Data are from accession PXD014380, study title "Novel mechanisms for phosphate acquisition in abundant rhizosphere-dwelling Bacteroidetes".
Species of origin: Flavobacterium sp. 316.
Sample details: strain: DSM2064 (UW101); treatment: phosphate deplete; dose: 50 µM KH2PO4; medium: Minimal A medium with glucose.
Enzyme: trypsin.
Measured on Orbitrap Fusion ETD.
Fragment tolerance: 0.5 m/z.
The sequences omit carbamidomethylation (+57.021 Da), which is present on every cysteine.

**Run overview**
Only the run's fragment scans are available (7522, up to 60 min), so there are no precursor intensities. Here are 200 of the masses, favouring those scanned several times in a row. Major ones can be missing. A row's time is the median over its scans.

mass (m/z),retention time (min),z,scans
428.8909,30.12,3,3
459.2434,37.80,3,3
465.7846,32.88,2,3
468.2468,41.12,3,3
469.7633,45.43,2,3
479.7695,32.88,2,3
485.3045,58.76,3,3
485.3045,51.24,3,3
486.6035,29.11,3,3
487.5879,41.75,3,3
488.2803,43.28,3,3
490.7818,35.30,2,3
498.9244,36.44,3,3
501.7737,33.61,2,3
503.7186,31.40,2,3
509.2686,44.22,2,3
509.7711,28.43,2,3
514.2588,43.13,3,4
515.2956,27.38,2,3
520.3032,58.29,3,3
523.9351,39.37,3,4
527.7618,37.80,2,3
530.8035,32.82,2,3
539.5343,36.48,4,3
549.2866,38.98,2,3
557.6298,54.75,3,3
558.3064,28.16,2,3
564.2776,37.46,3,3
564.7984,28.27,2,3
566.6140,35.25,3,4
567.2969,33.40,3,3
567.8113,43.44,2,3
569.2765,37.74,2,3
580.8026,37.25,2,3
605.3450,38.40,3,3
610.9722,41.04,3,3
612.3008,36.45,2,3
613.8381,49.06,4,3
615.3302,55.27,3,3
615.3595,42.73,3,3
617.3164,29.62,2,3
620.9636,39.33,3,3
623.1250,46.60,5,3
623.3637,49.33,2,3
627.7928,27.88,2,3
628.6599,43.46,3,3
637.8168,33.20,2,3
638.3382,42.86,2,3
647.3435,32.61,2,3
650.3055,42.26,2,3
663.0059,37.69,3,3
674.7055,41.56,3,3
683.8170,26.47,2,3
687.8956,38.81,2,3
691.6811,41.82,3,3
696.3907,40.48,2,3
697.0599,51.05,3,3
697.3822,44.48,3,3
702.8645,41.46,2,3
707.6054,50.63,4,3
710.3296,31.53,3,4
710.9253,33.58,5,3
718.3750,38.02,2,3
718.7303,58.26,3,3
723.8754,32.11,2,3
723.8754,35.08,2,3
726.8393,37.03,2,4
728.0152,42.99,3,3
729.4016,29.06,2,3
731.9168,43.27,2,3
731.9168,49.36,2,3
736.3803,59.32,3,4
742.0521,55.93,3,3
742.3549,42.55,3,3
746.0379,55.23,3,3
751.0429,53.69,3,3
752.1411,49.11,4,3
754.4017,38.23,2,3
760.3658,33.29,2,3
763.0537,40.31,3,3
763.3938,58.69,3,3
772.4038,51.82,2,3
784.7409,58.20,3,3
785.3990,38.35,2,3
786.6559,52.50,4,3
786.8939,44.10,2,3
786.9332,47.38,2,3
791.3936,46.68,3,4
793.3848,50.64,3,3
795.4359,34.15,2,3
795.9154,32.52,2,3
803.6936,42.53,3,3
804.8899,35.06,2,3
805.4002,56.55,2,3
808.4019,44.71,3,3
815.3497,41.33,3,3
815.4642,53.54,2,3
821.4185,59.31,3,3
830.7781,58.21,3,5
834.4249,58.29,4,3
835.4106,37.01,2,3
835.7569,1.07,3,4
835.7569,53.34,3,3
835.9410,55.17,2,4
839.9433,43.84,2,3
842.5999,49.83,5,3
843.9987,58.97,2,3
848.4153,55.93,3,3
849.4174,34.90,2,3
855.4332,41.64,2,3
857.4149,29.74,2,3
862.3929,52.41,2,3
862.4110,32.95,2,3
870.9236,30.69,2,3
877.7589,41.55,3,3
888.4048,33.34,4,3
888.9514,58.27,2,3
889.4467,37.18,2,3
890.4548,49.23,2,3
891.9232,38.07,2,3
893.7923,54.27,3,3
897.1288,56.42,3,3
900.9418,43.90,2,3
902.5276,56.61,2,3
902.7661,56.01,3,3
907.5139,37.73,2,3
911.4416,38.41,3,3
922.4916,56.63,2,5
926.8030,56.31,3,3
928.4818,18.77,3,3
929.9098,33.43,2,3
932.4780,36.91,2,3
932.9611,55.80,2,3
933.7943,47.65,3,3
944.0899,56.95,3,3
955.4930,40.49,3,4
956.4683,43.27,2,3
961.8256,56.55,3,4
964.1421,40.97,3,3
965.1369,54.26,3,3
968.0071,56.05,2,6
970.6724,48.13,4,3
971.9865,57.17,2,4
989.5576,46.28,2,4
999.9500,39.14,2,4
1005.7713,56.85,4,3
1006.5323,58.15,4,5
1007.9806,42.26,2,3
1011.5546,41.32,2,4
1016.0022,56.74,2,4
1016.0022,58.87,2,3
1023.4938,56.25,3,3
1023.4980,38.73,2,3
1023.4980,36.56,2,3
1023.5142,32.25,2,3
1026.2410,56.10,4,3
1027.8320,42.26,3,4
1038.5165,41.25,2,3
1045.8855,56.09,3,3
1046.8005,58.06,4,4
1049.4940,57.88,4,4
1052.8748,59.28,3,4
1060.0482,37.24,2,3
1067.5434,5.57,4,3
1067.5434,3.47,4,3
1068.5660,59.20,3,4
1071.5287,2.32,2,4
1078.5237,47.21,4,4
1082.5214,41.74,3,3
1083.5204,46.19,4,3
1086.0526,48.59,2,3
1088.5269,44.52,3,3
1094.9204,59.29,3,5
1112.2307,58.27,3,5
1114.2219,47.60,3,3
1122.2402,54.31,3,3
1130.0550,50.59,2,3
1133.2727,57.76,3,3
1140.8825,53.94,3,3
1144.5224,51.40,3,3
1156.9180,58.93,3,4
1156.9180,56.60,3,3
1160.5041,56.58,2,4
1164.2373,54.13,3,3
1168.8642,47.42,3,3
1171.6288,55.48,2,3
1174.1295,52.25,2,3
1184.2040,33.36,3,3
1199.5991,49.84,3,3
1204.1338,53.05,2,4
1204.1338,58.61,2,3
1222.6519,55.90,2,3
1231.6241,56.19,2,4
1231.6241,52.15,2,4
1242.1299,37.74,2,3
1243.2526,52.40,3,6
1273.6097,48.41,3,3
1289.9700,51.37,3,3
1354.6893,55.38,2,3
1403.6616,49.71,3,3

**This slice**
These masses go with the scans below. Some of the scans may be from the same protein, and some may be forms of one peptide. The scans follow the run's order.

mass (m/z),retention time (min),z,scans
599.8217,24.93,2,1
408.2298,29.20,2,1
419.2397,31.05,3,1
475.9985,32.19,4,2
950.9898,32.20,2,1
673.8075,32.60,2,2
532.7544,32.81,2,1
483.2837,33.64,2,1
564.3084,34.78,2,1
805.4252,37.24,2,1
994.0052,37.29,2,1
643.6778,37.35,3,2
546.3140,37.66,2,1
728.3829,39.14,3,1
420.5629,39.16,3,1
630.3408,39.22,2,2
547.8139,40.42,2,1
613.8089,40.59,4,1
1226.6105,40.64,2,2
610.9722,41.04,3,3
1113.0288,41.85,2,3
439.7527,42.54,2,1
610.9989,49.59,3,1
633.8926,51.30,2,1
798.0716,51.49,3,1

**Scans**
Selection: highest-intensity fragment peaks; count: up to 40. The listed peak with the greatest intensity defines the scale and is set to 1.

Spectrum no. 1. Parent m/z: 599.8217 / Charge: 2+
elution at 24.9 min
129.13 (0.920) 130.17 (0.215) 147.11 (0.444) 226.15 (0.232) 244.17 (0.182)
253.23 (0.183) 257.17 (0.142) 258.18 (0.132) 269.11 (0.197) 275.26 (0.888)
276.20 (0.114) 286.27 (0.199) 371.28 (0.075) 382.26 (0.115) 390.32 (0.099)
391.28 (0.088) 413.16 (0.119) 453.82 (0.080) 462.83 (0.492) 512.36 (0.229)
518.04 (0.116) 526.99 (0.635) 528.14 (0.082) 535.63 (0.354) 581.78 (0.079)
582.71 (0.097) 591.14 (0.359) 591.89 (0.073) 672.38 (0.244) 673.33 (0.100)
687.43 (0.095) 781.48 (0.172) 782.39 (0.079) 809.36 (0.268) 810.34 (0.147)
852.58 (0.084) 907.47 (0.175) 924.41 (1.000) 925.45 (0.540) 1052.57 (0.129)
Peak identities: 129.13 (y1-H2O), 147.11 (y1), 257.17 (y2-H2O), 275.26 (y2), 390.32 (y3), 413.16 (b3), 462.83 (b7^2), 512.36 (b4), 526.99 (b8^2), 591.14 (prec-H2O^2), 672.38 (b5), 673.33 (b5 isotope), 687.43 (y5), 809.36 (b6), 810.34 (b6 isotope), 907.47 (b7-NH3), 924.41 (b7), 925.45 (b7 isotope), 1052.57 (b8)
Assignment: E[+14.0157]RIVCHDKK
Conf.: 0.45
Other candidates: anything else (prob. 0.55)
From: Outer membrane protein assembly factor BamB (bamB_1, A0AAC9CZX8, Flavobacterium anhuiense), if the peptide is right

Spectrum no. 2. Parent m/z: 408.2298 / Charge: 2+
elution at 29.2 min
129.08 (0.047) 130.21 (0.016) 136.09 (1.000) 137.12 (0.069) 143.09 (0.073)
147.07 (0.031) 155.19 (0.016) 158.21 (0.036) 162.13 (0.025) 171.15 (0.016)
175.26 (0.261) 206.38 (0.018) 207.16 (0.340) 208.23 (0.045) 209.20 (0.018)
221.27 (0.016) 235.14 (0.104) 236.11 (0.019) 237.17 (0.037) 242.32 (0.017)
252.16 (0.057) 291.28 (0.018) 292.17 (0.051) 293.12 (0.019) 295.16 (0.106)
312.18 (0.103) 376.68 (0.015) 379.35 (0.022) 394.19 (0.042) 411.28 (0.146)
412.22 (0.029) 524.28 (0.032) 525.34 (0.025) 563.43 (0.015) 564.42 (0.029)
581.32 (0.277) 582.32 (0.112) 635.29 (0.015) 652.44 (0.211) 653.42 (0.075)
Peak identities: 158.21 (y1-NH3), 175.26 (y1), 207.16 (a2), 235.14 (b2), 292.17 (b3), 295.16 (y2-NH3), 312.18 (y2), 394.19 (y3-NH3), 411.28 (y3), 412.22 (y3 isotope), 524.28 (y4), 564.42 (y5-NH3), 581.32 (y5), 582.32 (y5 isotope), 652.44 (y6), 653.42 (y6 isotope)
Assignment: YAGIVHR
Conf.: 0.99
From: Lipoprotein (SAMN02927916_0589, A0ABY0L813, Flavobacterium anhuiense)

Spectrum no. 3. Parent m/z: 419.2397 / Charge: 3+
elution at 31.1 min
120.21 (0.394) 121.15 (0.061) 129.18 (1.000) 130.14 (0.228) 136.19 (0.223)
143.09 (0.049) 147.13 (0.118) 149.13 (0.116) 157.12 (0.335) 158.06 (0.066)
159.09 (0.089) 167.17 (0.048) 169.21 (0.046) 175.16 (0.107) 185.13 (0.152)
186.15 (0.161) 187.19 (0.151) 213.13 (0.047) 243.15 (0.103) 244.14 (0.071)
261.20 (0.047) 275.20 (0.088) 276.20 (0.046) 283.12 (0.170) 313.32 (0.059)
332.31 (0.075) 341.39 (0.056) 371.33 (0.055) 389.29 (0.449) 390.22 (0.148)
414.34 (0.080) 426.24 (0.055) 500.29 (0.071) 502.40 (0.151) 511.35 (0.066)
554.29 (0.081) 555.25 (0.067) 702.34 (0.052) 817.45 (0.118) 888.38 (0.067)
Peak identities: 120.21 (F immonium), 129.18 (y1-H2O), 136.19 (Y immonium), 147.13 (y1), 243.15 (y5-NH3^2 or y5-H2O^2), 275.20 (y2), 283.12 (a2), 332.31 (y3), 371.33 (y4-H2O), 389.29 (y4), 390.22 (y4 isotope), 502.40 (y5), 554.29 (b4), 702.34 (y7), 817.45 (y8)
Assignment: FYKDVTIGGKK
Conf.: 0.99
From: Asparagine synthetase B (NU08_3385, A0A444VV85, Flavobacterium anhuiense)

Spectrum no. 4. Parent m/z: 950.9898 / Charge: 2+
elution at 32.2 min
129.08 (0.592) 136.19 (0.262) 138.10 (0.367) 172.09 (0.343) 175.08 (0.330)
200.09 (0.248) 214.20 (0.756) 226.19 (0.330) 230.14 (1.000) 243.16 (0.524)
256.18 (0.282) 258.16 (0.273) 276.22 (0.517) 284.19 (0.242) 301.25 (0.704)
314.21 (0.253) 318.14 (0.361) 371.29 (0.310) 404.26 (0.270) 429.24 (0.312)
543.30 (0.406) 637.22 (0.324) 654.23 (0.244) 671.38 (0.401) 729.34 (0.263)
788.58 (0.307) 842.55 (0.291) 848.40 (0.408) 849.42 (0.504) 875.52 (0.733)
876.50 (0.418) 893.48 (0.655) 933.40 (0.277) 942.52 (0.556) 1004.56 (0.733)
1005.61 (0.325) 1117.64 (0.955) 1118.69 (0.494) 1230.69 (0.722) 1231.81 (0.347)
Peak identities: 129.08 (y1-H2O), 230.14 (b2), 258.16 (y2-H2O), 276.22 (y2), 284.19 (b3-NH3), 301.25 (b3), 404.26 (y3), 429.24 (b4), 543.30 (b5), 654.23 (b6-NH3), 671.38 (b6), 788.58 (y6), 875.52 (y7), 876.50 (y7 isotope), 893.48 (y15^2), 1004.56 (y8), 1005.61 (y8 isotope), 1117.64 (y9), 1118.69 (y9 isotope), 1230.69 (y10), 1231.81 (y10 isotope)
Assignment: DNAQNQLLESERVKEK
Conf.: 0.99
From: Gliding motility protein GldO (BB050_00766, A0A1G5KDD9, Flavobacterium anhuiense)

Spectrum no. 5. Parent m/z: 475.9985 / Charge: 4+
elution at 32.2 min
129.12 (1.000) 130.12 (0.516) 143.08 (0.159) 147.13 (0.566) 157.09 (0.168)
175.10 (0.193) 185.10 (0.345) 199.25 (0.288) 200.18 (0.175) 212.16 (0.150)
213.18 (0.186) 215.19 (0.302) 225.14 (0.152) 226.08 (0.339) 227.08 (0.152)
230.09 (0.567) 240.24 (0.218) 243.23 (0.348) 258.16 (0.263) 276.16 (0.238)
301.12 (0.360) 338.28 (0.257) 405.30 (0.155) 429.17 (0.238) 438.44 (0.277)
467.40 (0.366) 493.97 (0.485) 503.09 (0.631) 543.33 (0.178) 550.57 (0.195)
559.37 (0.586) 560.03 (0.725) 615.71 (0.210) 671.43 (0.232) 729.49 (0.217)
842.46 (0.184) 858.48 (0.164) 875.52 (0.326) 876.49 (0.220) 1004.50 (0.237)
The same neutral mass as scan 4, in a different charge state and at about the same time. Recurring here: that scan's b2, b3, b4, b5, y2, y7 and y8.
Peak identities: 129.12 (y1-H2O), 147.13 (y1), 212.16 (b2-H2O), 230.09 (b2), 258.16 (y2-H2O), 276.16 (y2), 301.12 (b3), 429.17 (b4), 438.44 (y7^2), 503.09 (y8^2), 543.33 (b5), 559.37 (y9^2), 615.71 (y10^2), 858.48 (y7-NH3), 875.52 (y7), 876.49 (y7 isotope), 1004.50 (y8)
Assignment: DNAQNQLLESERVKEK
Conf.: 0.99
From: Gliding motility protein GldO (BB050_00766, A0A1G5KDD9, Flavobacterium anhuiense)

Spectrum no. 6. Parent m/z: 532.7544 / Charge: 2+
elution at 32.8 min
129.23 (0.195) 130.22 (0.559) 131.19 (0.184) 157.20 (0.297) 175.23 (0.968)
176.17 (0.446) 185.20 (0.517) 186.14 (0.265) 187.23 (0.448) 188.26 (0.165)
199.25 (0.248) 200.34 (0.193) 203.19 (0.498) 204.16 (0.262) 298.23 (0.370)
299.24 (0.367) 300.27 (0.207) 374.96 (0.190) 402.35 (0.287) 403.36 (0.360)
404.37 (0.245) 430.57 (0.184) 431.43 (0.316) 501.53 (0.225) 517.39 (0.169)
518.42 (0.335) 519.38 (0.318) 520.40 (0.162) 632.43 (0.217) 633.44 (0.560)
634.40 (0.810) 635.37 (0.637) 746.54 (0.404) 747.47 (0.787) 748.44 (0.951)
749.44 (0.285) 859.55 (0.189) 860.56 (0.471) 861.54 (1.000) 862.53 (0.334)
Peak identities: 129.23 (y1-H2O), 157.20 (a2), 185.20 (b2), 298.23 (b3-H2O), 431.43 (y3), 634.40 (b6), 635.37 (y5), 749.44 (y6)
Assignment: LAMNGM[+15.9949]FHK
Conf.: 0.90
From: Polyketide synthase (BB050_00579, A0AAC9CZ63, Flavobacterium anhuiense)

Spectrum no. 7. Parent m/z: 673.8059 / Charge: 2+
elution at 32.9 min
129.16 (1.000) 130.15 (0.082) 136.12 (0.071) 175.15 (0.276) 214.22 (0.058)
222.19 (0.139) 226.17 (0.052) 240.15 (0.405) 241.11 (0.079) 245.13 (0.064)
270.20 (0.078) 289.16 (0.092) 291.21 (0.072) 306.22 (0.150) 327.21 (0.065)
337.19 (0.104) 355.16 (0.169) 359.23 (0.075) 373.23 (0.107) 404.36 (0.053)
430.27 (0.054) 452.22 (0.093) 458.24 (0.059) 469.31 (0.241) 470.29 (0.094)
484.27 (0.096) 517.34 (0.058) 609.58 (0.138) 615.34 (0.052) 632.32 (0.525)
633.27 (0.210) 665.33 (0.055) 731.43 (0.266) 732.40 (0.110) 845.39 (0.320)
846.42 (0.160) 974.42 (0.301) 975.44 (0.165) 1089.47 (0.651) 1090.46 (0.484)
Peak identities: 136.12 (Y immonium), 175.15 (y1), 240.15 (b2-H2O), 289.16 (y2-NH3), 306.22 (y2), 355.16 (b3-H2O), 373.23 (b3), 452.22 (y3-NH3), 469.31 (y3), 470.29 (y3 isotope), 484.27 (b4-H2O), 609.58 (y9^2), 615.34 (y4-NH3), 632.32 (y4), 633.27 (y4 isotope), 731.43 (y5), 732.40 (y5 isotope), 845.39 (y6), 846.42 (y6 isotope), 974.42 (y7), 975.44 (y7 isotope), 1089.47 (y8), 1090.46 (y8 isotope)
Assignment: EKDENVYYMR
Conf.: 0.99
From: Outer membrane protein assembly factor BamB (bamB_1, A0AAC9CZX8, Flavobacterium anhuiense)

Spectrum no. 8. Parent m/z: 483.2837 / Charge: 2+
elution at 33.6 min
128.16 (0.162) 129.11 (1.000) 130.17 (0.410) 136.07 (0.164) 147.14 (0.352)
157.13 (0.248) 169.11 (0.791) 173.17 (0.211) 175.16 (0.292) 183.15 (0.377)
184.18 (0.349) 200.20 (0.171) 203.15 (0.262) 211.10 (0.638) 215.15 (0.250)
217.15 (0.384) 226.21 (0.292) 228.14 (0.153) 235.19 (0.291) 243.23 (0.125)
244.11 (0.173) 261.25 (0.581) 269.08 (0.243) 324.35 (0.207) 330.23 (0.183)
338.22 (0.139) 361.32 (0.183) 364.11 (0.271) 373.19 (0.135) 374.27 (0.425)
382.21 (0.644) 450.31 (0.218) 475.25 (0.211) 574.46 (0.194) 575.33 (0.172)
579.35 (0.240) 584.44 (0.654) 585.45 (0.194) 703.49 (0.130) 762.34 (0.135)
Peak identities: 129.11 (y1-H2O), 147.14 (y1), 217.15 (a2), 243.23 (y2-H2O), 244.11 (y2-NH3 or y4^2), 261.25 (y2), 361.32 (y6^2), 364.11 (b3-H2O), 374.27 (y3), 382.21 (b3), 584.44 (y5), 585.45 (y5 isotope), 703.49 (y6-H2O)
Assignment: LMHPIINK
Conf.: 0.99
From: Peptidase M16 domain-containing protein (NU08_1139, A0A444W3K6, Flavobacterium anhuiense)

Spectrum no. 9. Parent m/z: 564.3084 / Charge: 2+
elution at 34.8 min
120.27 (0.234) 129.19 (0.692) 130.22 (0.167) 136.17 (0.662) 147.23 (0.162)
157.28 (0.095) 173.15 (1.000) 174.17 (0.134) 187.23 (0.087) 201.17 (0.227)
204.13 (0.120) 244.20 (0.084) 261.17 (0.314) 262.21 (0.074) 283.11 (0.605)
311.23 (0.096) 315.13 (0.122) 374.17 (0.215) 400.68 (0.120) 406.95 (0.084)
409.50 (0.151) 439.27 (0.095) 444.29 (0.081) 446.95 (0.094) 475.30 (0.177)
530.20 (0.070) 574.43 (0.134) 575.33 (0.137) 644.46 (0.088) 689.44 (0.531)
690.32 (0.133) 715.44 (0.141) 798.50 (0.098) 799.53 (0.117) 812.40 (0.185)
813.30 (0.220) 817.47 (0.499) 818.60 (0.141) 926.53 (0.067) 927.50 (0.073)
Compared with scan 3, the neutral mass is about 128.10 Da lighter. Recurring here: that scan's y1. Moved by the same mass: scan 3's y3 to 204.13 (y2 here), y4 to 261.17 (y3 here), y5 to 374.17 (y4 here), y7 to 574.43 (y6 here), y8 to 689.44 (y7 here).
Peak identities: 129.19 (y1-H2O), 136.17 (Y immonium), 147.23 (y1), 204.13 (y2), 244.20 (y3-NH3), 261.17 (y3), 283.11 (a2), 311.23 (b2), 374.17 (y4), 409.50 (y8^2), 439.27 (b3), 475.30 (y5), 574.43 (y6), 689.44 (y7), 690.32 (y7 isotope), 817.47 (y8), 818.60 (y8 isotope)
Assignment: FYKDVTIGGK
Conf.: 0.99
From: Asparagine synthetase B (NU08_3385, A0A444VV85, Flavobacterium anhuiense)

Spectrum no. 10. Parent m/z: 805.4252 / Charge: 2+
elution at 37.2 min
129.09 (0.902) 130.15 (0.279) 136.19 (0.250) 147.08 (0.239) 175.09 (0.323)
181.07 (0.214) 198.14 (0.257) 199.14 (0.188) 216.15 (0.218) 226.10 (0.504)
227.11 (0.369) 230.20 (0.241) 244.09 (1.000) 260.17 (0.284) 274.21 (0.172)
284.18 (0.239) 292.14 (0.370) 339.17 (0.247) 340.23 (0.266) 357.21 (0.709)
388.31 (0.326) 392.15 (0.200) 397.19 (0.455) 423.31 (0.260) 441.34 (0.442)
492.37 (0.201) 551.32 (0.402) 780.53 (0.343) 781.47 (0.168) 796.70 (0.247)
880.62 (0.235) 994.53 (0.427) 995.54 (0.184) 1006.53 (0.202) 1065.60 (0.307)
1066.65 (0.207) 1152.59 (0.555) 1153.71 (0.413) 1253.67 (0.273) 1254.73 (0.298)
Peak identities: -
Assignment: unidentified

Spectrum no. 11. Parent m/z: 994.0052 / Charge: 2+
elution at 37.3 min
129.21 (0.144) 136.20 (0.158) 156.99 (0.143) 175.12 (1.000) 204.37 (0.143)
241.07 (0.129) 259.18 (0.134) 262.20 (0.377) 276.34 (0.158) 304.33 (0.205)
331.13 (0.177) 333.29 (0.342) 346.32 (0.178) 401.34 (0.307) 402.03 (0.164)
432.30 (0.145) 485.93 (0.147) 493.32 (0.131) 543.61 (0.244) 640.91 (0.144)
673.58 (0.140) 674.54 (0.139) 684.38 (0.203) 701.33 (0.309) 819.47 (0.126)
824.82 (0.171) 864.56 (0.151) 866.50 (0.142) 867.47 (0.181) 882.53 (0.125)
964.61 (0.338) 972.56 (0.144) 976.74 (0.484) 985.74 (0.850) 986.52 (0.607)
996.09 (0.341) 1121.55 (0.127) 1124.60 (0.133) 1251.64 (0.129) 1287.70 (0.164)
Peak identities: 136.20 (Y immonium), 156.99 (y1-H2O), 175.12 (y1), 432.30 (b3), 493.32 (y4-NH3), 673.58 (a6), 684.38 (b6-NH3), 701.33 (b6), 864.56 (b7), 866.50 (y7), 1121.55 (b9)
Assignment: R[+14.0157]FNAVVYKEENLYGDR
Conf.: 0.30
Other candidates: anything else (prob. 0.70)
From: Gliding motility protein GldO (BB050_00766, A0A1G5KDD9, Flavobacterium anhuiense), if the peptide is right

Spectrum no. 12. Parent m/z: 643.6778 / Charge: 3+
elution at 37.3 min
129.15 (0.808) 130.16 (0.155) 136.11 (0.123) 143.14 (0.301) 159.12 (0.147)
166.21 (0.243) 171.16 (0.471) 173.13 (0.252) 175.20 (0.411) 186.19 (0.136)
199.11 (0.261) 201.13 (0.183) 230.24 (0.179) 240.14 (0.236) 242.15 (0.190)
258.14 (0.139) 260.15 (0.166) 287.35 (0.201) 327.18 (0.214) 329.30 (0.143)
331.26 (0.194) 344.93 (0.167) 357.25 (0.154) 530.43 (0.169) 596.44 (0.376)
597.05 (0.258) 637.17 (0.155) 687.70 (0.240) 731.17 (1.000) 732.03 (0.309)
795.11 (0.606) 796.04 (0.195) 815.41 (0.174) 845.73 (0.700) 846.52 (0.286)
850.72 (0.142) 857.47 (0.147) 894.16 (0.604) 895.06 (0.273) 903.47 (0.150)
Peak identities: -
Assignment: unknown

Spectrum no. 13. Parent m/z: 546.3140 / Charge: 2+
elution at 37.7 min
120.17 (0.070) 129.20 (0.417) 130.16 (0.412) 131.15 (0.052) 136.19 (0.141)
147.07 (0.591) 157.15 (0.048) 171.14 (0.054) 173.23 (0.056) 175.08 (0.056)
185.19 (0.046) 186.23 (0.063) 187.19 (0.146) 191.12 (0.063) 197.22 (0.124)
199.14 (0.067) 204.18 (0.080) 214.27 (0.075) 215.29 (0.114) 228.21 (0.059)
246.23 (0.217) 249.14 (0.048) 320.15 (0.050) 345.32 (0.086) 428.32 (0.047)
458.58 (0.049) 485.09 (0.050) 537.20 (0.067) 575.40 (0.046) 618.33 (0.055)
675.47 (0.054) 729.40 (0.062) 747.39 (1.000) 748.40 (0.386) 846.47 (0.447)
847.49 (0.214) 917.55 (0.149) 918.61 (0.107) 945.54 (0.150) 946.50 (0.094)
Peak identities: 120.17 (F immonium), 129.20 (y1-H2O), 147.07 (y1), 186.23 (a2), 197.22 (b2-NH3), 214.27 (b2), 228.21 (y2-H2O), 246.23 (y2), 345.32 (y3), 428.32 (b4), 575.40 (b5), 729.40 (b7-H2O), 747.39 (b7), 748.40 (b7 isotope), 846.47 (b8), 847.49 (b8 isotope), 917.55 (a9), 945.54 (b9), 946.50 (b9 isotope)
Assignment: GRTIFGDVVK
Conf.: 0.99
From: Asparagine synthetase B (NU08_3385, A0A444VV85, Flavobacterium anhuiense)

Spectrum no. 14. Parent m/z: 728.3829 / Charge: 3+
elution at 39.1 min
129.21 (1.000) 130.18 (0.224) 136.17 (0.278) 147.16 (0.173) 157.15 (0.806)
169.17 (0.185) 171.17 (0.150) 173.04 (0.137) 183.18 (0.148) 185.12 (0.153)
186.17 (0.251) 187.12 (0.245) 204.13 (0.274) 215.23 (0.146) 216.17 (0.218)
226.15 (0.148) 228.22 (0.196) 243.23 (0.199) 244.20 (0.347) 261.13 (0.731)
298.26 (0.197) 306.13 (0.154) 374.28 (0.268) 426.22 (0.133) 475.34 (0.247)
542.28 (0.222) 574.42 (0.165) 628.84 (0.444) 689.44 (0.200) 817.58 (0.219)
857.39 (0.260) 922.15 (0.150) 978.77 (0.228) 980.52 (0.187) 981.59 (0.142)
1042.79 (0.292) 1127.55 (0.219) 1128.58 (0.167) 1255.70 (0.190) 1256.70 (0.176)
Compared with scan 9, the neutral mass is about 1055.52 Da heavier. Recurring here: that scan's y1, y2, y3, y4, y5, y6, y7 and y8.
Peak identities: 129.21 (a2 or y1-H2O), 136.17 (Y immonium), 147.16 (y1), 157.15 (b2), 186.17 (y2-H2O), 204.13 (y2), 228.22 (b3), 243.23 (y3-H2O), 244.20 (y3-NH3), 261.13 (y3), 374.28 (y4), 475.34 (y5), 574.42 (y6), 628.84 (y11^2), 689.44 (y7), 817.58 (y8), 857.39 (y15^2), 978.77 (y17^2), 980.52 (y9), 981.59 (y9 isotope), 1042.79 (y19^2), 1127.55 (y10), 1128.58 (y10 isotope), 1255.70 (y11), 1256.70 (y11 isotope)
Assignment: VGANENTEIKFYKDVTIGGK
Conf.: 0.99
From: Asparagine synthetase B (NU08_3385, A0A444VV85, Flavobacterium anhuiense)

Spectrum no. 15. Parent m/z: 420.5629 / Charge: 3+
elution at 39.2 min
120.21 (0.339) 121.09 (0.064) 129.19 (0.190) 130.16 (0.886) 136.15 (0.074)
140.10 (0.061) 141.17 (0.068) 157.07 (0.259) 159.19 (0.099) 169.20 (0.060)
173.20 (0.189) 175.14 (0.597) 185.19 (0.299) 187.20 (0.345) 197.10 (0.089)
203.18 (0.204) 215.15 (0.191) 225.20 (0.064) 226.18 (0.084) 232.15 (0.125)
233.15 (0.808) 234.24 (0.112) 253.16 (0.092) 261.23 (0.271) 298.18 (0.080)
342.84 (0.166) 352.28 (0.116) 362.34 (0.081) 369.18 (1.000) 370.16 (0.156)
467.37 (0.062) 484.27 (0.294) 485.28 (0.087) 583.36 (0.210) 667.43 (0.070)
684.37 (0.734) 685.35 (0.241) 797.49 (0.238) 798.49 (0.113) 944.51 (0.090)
Peak identities: 120.21 (F immonium), 157.07 (y1-H2O), 175.14 (y1), 185.19 (y3^2 or b2-H2O), 203.18 (b2), 215.15 (y2-NH3), 232.15 (y2), 298.18 (b3-H2O), 342.84 (y6^2), 352.28 (y3-NH3), 369.18 (y3), 370.16 (y3 isotope), 467.37 (y4-NH3), 484.27 (y4), 485.28 (y4 isotope), 583.36 (y5), 667.43 (y6-NH3), 684.37 (y6), 685.35 (y6 isotope), 797.49 (y7), 798.49 (y7 isotope), 944.51 (y8)
Assignment: TTLFITVDHGR
Conf.: 0.99
From: Phosphoglycerate mutase (SAMN02927916_1685, A0ABY0LKJ9, Flavobacterium anhuiense)

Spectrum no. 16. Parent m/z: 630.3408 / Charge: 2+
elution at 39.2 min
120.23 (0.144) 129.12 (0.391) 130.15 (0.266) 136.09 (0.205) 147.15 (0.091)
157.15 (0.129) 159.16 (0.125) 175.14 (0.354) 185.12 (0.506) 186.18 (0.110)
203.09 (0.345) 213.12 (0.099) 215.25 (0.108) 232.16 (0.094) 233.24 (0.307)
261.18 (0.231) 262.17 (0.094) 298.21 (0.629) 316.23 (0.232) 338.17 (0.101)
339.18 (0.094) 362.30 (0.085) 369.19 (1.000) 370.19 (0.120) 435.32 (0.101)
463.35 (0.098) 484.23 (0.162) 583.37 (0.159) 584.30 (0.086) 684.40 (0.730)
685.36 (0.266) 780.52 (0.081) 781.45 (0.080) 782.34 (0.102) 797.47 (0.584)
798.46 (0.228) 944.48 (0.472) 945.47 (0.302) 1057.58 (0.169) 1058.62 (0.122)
The same neutral mass as scan 15, in a different charge state and at about the same time. Shared peaks include that scan's b2, y2, y3, y4, y5, y6, y7 and y8.
Peak identities: 120.23 (F immonium), 157.15 (y1-H2O), 175.14 (y1 or a2), 185.12 (b2-H2O), 203.09 (b2), 232.16 (y2), 298.21 (b3-H2O), 316.23 (b3), 369.19 (y3), 370.19 (y3 isotope), 435.32 (a4), 463.35 (b4), 484.23 (y4), 583.37 (y5), 684.40 (y6), 685.36 (y6 isotope), 797.47 (y7), 798.46 (y7 isotope), 944.48 (y8), 945.47 (y8 isotope), 1057.58 (y9), 1058.62 (y9 isotope)
Assignment: TTLFITVDHGR
Conf.: 0.99
From: Phosphoglycerate mutase (SAMN02927916_1685, A0ABY0LKJ9, Flavobacterium anhuiense)

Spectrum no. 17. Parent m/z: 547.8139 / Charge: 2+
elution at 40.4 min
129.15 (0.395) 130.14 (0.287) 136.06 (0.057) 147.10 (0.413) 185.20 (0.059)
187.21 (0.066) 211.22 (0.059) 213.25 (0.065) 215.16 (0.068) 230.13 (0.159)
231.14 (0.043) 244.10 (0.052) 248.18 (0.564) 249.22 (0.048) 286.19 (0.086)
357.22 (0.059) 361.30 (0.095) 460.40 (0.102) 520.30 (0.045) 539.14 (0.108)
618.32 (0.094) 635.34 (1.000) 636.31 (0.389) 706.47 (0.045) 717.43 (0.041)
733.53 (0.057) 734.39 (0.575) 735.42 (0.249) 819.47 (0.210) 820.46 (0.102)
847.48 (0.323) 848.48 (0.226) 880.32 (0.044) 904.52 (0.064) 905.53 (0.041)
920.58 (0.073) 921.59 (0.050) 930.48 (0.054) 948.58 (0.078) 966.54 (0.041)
Peak identities: 129.15 (a1), 136.06 (Y immonium), 147.10 (y1), 230.13 (y2-H2O), 244.10 (b2), 248.18 (y2), 357.22 (b3), 361.30 (y3), 460.40 (y4), 520.30 (b4), 539.14 (prec-H2O^2), 618.32 (b5-NH3), 635.34 (b5), 636.31 (b5 isotope), 706.47 (a6), 717.43 (b6-NH3), 734.39 (b6), 735.42 (b6 isotope), 819.47 (a7), 847.48 (b7), 848.48 (b7 isotope), 930.48 (b8-H2O), 948.58 (b8)
Assignment: RSLYDVLTK
Conf.: 0.99
From: Gliding motility protein GldO (BB050_00766, A0A1G5KDD9, Flavobacterium anhuiense)

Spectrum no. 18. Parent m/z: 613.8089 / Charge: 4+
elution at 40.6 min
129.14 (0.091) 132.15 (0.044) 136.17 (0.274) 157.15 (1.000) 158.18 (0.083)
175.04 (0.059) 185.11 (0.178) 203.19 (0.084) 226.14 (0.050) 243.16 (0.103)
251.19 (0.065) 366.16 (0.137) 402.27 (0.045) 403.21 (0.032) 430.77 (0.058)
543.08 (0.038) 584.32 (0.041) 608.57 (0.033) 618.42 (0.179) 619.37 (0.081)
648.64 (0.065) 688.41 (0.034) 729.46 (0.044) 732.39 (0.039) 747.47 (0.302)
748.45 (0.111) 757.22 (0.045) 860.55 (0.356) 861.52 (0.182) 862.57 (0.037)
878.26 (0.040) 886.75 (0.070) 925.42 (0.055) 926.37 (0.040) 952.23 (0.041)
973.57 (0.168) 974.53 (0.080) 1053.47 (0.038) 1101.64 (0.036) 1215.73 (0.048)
Peak identities: 129.14 (y1-H2O), 136.17 (Y immonium), 157.15 (a2), 185.11 (b2), 402.27 (y3), 430.77 (y7^2), 608.57 (y10^2), 618.42 (y5), 729.46 (y6-H2O), 747.47 (y6), 748.45 (y6 isotope), 860.55 (y7), 861.52 (y7 isotope), 886.75 (y15^2), 952.23 (y16^2), 973.57 (y8), 974.53 (y8 isotope), 1101.64 (y9), 1215.73 (y10)
Assignment: AISDYMKDNAQNQLLESERVK
Conf.: 0.99
From: Gliding motility protein GldO (BB050_00766, A0A1G5KDD9, Flavobacterium anhuiense)

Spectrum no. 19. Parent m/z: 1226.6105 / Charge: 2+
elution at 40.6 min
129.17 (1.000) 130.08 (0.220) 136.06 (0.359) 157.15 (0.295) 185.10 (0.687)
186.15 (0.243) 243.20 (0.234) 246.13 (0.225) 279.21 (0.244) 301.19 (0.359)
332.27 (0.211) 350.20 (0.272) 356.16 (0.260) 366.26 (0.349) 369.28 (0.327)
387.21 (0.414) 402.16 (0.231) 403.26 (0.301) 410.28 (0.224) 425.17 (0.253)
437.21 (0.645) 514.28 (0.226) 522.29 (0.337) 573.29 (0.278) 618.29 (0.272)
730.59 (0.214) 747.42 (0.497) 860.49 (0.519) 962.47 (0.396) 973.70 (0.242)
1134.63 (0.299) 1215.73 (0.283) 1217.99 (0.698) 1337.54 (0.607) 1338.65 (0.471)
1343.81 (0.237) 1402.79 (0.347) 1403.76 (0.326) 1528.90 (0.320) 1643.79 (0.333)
Same neutral mass as scan 18, at another charge and at about the same time. Recurring here: that scan's b2, y3, y5, y6, y7, y8 and y10.
Peak identities: 129.17 (y1-H2O), 136.06 (Y immonium), 157.15 (a2), 185.10 (b2), 246.13 (y2), 369.28 (b4-H2O), 387.21 (b4), 402.16 (y3), 514.28 (y4-NH3), 522.29 (a5), 618.29 (y5), 747.42 (y6), 860.49 (y7), 973.70 (y8), 1134.63 (y19^2), 1215.73 (y10), 1217.99 (prec-H2O^2), 1343.81 (y11), 1528.90 (y13), 1643.79 (y14)
Assignment: AISDYMKDNAQNQLLESERVK
Conf.: 0.99
From: Gliding motility protein GldO (BB050_00766, A0A1G5KDD9, Flavobacterium anhuiense)

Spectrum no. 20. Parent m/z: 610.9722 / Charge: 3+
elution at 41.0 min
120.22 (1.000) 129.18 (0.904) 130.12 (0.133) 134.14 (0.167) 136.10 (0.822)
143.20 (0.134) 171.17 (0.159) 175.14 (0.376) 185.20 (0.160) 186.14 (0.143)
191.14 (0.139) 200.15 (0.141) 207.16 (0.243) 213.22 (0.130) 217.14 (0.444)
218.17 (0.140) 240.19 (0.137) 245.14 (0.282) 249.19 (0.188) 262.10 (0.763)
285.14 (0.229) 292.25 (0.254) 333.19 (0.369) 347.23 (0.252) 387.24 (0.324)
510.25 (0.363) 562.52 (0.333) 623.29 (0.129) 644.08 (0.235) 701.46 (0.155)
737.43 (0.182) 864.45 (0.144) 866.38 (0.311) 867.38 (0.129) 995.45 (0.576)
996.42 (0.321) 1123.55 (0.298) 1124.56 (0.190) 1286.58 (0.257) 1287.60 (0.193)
Peak identities: -
Assignment: unidentified

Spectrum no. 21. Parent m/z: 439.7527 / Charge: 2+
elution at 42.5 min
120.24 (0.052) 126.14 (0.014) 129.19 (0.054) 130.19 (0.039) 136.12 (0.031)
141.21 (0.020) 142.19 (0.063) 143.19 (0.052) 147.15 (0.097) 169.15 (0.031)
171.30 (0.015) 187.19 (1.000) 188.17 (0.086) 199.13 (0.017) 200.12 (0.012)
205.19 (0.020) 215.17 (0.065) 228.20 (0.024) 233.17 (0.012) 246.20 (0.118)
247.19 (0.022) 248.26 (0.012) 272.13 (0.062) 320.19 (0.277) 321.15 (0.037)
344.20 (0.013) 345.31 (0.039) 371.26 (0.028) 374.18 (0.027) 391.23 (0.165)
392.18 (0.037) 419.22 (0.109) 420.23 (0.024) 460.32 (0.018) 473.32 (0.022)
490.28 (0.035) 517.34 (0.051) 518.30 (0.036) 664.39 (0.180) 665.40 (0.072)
Compared with scan 13, this peptide measures about 213.12 Da lighter. Recurring here: that scan's y1, y2 and y3. Shifted by that mass: that scan's b4 to 215.17 (b2 here).
Peak identities: 120.24 (F immonium), 129.19 (y1-H2O), 147.15 (y1), 187.19 (a2), 215.17 (b2), 228.20 (y2-H2O), 246.20 (y2), 344.20 (b3-H2O), 345.31 (y3), 391.23 (a4), 419.22 (b4), 420.23 (b4 isotope), 517.34 (y5), 664.39 (y6), 665.40 (y6 isotope)
Assignment: TIFGDVVK
Conf.: 0.99
From: Asparagine synthetase B (NU08_3385, A0A444VV85, Flavobacterium anhuiense)

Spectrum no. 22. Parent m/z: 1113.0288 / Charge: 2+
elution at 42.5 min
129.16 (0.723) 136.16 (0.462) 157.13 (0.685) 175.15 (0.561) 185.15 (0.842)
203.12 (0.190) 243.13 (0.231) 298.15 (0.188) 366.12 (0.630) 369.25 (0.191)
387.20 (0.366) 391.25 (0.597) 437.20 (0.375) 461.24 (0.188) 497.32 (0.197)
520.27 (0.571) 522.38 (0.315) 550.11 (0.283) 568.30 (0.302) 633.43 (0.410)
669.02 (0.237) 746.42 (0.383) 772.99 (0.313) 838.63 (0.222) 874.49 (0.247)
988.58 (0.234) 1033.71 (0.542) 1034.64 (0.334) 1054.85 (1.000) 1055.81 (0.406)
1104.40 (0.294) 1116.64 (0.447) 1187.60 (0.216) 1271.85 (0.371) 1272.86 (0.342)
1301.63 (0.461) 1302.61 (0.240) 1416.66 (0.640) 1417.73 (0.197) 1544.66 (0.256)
Against scan 19, the neutral mass is about 227.16 Da lighter. The peaks in common include that scan's b2 and b4. Shifted by that mass: that scan's y3 to 175.15 (y1 here), y5 to 391.25 (y3 here), y6 to 520.27 (y4 here), y7 to 633.43 (y5 here), y8 to 746.42 (y6 here).
Peak identities: 136.16 (Y immonium), 157.13 (a2 or y1-H2O), 175.15 (y1), 185.15 (b2), 369.25 (b4-H2O), 387.20 (b4), 391.25 (y3), 520.27 (y4), 550.11 (b5 or y9-H2O^2), 633.43 (y5), 746.42 (y6), 772.99 (y13^2), 838.63 (y14^2), 874.49 (y7), 988.58 (y8), 1116.64 (y9), 1187.60 (y10), 1301.63 (y11), 1302.61 (y11 isotope), 1416.66 (y12), 1417.73 (y12 isotope), 1544.66 (y13)
Assignment: AISDYMKDNAQNQLLESER
Conf.: 0.99
From: Gliding motility protein GldO (BB050_00766, A0A1G5KDD9, Flavobacterium anhuiense)

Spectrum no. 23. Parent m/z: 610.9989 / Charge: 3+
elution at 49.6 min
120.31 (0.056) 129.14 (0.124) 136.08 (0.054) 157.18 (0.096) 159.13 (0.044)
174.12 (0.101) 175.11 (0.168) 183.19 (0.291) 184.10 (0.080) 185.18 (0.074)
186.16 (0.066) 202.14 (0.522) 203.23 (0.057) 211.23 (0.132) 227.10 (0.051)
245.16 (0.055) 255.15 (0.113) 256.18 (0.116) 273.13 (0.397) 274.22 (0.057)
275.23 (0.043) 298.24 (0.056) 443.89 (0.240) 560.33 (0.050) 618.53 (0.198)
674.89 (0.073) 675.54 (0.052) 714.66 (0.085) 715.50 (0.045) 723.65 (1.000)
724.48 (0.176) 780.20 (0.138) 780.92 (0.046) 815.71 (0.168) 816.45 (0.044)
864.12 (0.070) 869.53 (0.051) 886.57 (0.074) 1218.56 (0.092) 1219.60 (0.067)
Peak identities: 120.31 (F immonium), 157.18 (y1-H2O), 174.12 (a2), 175.11 (y1), 202.14 (b2), 245.16 (a3), 255.15 (b3-H2O), 256.18 (b3-NH3), 273.13 (b3), 443.89 (y7^2), 618.53 (y10^2), 674.89 (y11^2), 714.66 (y12-H2O^2), 723.65 (y12^2), 780.20 (y13^2), 815.71 (y14^2), 869.53 (y7-NH3), 886.57 (y7), 1218.56 (y10-NH3), 1219.60 (y10-NH3 isotope)
Assignment: NSALPISFDQILNSRR
Conf.: 0.90
From: Gliding motility protein GldO (BB050_00766, A0A1G5KDD9, Flavobacterium anhuiense)

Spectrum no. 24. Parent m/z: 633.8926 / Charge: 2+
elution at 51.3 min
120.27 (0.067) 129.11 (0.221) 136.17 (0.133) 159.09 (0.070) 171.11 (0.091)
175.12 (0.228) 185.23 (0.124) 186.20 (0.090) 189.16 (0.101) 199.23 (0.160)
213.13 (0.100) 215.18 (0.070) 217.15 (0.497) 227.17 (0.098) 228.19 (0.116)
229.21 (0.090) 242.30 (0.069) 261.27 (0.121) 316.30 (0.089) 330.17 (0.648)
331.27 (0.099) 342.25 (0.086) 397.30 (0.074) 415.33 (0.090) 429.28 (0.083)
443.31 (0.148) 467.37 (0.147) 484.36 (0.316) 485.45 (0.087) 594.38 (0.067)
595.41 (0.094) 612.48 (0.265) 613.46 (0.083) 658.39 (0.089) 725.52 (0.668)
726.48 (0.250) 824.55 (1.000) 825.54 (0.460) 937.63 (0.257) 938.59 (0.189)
Peak identities: 175.12 (y1), 189.16 (a2), 199.23 (b2-H2O), 217.15 (b2), 330.17 (b3), 415.33 (a4), 443.31 (b4), 725.52 (y6), 726.48 (y6 isotope), 824.55 (y7), 825.54 (y7 isotope), 937.63 (y8), 938.59 (y8 isotope)
Assignment: TDLIVVQPLIR
Conf.: 0.99
From: Outer membrane protein beta-barrel domain-containing protein (SAMN02927916_2492, A0ABY0LTH4, Flavobacterium anhuiense)

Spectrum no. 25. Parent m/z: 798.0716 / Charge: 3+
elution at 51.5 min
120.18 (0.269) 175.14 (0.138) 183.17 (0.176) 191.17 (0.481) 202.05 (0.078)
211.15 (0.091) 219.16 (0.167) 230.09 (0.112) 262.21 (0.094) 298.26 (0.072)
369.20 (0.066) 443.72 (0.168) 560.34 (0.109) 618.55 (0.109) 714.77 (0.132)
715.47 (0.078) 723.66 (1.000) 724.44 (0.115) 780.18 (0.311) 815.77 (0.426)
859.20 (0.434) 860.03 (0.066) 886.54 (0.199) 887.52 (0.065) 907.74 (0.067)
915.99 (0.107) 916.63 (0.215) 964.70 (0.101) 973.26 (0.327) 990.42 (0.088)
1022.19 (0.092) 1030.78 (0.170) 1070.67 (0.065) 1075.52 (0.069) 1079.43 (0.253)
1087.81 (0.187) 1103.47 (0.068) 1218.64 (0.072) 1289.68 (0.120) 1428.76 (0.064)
Compared with scan 23, the neutral mass is about 561.22 Da heavier. The peaks in common include scan 23's y1, y7, y7^2, y10^2, y12^2, y13^2 and y14^2.
Peak identities: 120.18 (F immonium), 175.14 (y1), 191.17 (a2), 202.05 (b2-NH3), 219.16 (b2), 443.72 (y7^2), 618.55 (y10^2), 714.77 (y12-H2O^2 or y12-NH3^2), 723.66 (y12^2), 780.18 (y13^2), 815.77 (y14^2), 859.20 (y15^2), 886.54 (y7), 887.52 (y7 isotope), 915.99 (y16^2), 973.26 (y17^2), 1030.78 (y18^2), 1087.81 (y19^2), 1218.64 (y10-NH3), 1428.76 (y12-NH3)
Assignment: AFNDNNSALPISFDQILNSRR
Conf.: 0.99
From: Gliding motility protein GldO (BB050_00766, A0A1G5KDD9, Flavobacterium anhuiense)

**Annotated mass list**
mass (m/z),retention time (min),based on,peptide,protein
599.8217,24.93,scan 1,E[+14.0157]RIVCHDKK (only a guess),"Outer membrane protein assembly factor BamB (A0AAC9CZX8), if the peptide is right"
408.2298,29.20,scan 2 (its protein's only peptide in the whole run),YAGIVHR,Lipoprotein (A0ABY0L813) (rests on one peptide)
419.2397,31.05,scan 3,FYKDVTIGGKK,Asparagine synthetase B (A0A444VV85)
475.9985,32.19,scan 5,DNAQNQLLESERVKEK,Gliding motility protein GldO (A0A1G5KDD9)
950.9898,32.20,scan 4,DNAQNQLLESERVKEK,Gliding motility protein GldO (A0A1G5KDD9)
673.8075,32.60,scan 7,EKDENVYYMR,Outer membrane protein assembly factor BamB (A0AAC9CZX8)
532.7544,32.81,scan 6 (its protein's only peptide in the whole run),LAMNGM[+15.9949]FHK,Polyketide synthase (A0AAC9CZ63) (rests on one peptide)
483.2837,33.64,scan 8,LMHPIINK,Peptidase M16 domain-containing protein (A0A444W3K6)
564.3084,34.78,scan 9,FYKDVTIGGK,Asparagine synthetase B (A0A444VV85)
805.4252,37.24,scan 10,unassigned,-
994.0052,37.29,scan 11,R[+14.0157]FNAVVYKEENLYGDR (only a guess),"Gliding motility protein GldO (A0A1G5KDD9), if the peptide is right"
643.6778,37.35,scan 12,unassigned,-
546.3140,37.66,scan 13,GRTIFGDVVK,Asparagine synthetase B (A0A444VV85)
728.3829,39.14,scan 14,VGANENTEIKFYKDVTIGGK,Asparagine synthetase B (A0A444VV85)
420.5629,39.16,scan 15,TTLFITVDHGR,Phosphoglycerate mutase (A0ABY0LKJ9)
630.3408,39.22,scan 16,TTLFITVDHGR,Phosphoglycerate mutase (A0ABY0LKJ9)
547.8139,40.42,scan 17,RSLYDVLTK,Gliding motility protein GldO (A0A1G5KDD9)
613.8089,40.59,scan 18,AISDYMKDNAQNQLLESERVK,Gliding motility protein GldO (A0A1G5KDD9)
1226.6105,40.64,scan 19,AISDYMKDNAQNQLLESERVK,Gliding motility protein GldO (A0A1G5KDD9)
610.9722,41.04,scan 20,unassigned,-
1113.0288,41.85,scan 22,AISDYMKDNAQNQLLESER,Gliding motility protein GldO (A0A1G5KDD9)
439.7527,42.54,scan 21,TIFGDVVK,Asparagine synthetase B (A0A444VV85)
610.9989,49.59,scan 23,NSALPISFDQILNSRR,Gliding motility protein GldO (A0A1G5KDD9)
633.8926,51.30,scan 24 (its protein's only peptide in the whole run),TDLIVVQPLIR,Outer membrane protein beta-barrel domain-containing protein (A0ABY0LTH4) (rests on one peptide)
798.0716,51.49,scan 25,AFNDNNSALPISFDQILNSRR,Gliding motility protein GldO (A0A1G5KDD9)

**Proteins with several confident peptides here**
- Scans 3, 9, 13, 14 and 21: 5 peptides of Asparagine synthetase B (NU08_3385, A0A444VV85, Flavobacterium anhuiense). These scans cover residues 66-75 and 82-102 of its 187 residues.
- Scans 4, 5, 17, 18, 19, 22, 23 and 25: 6 peptides of Gliding motility protein GldO (BB050_00766, A0A1G5KDD9, Flavobacterium anhuiense). These scans cover residues 94-102, 260-280 and 296-318 of its 329 residues. Scan 11 may belong here too.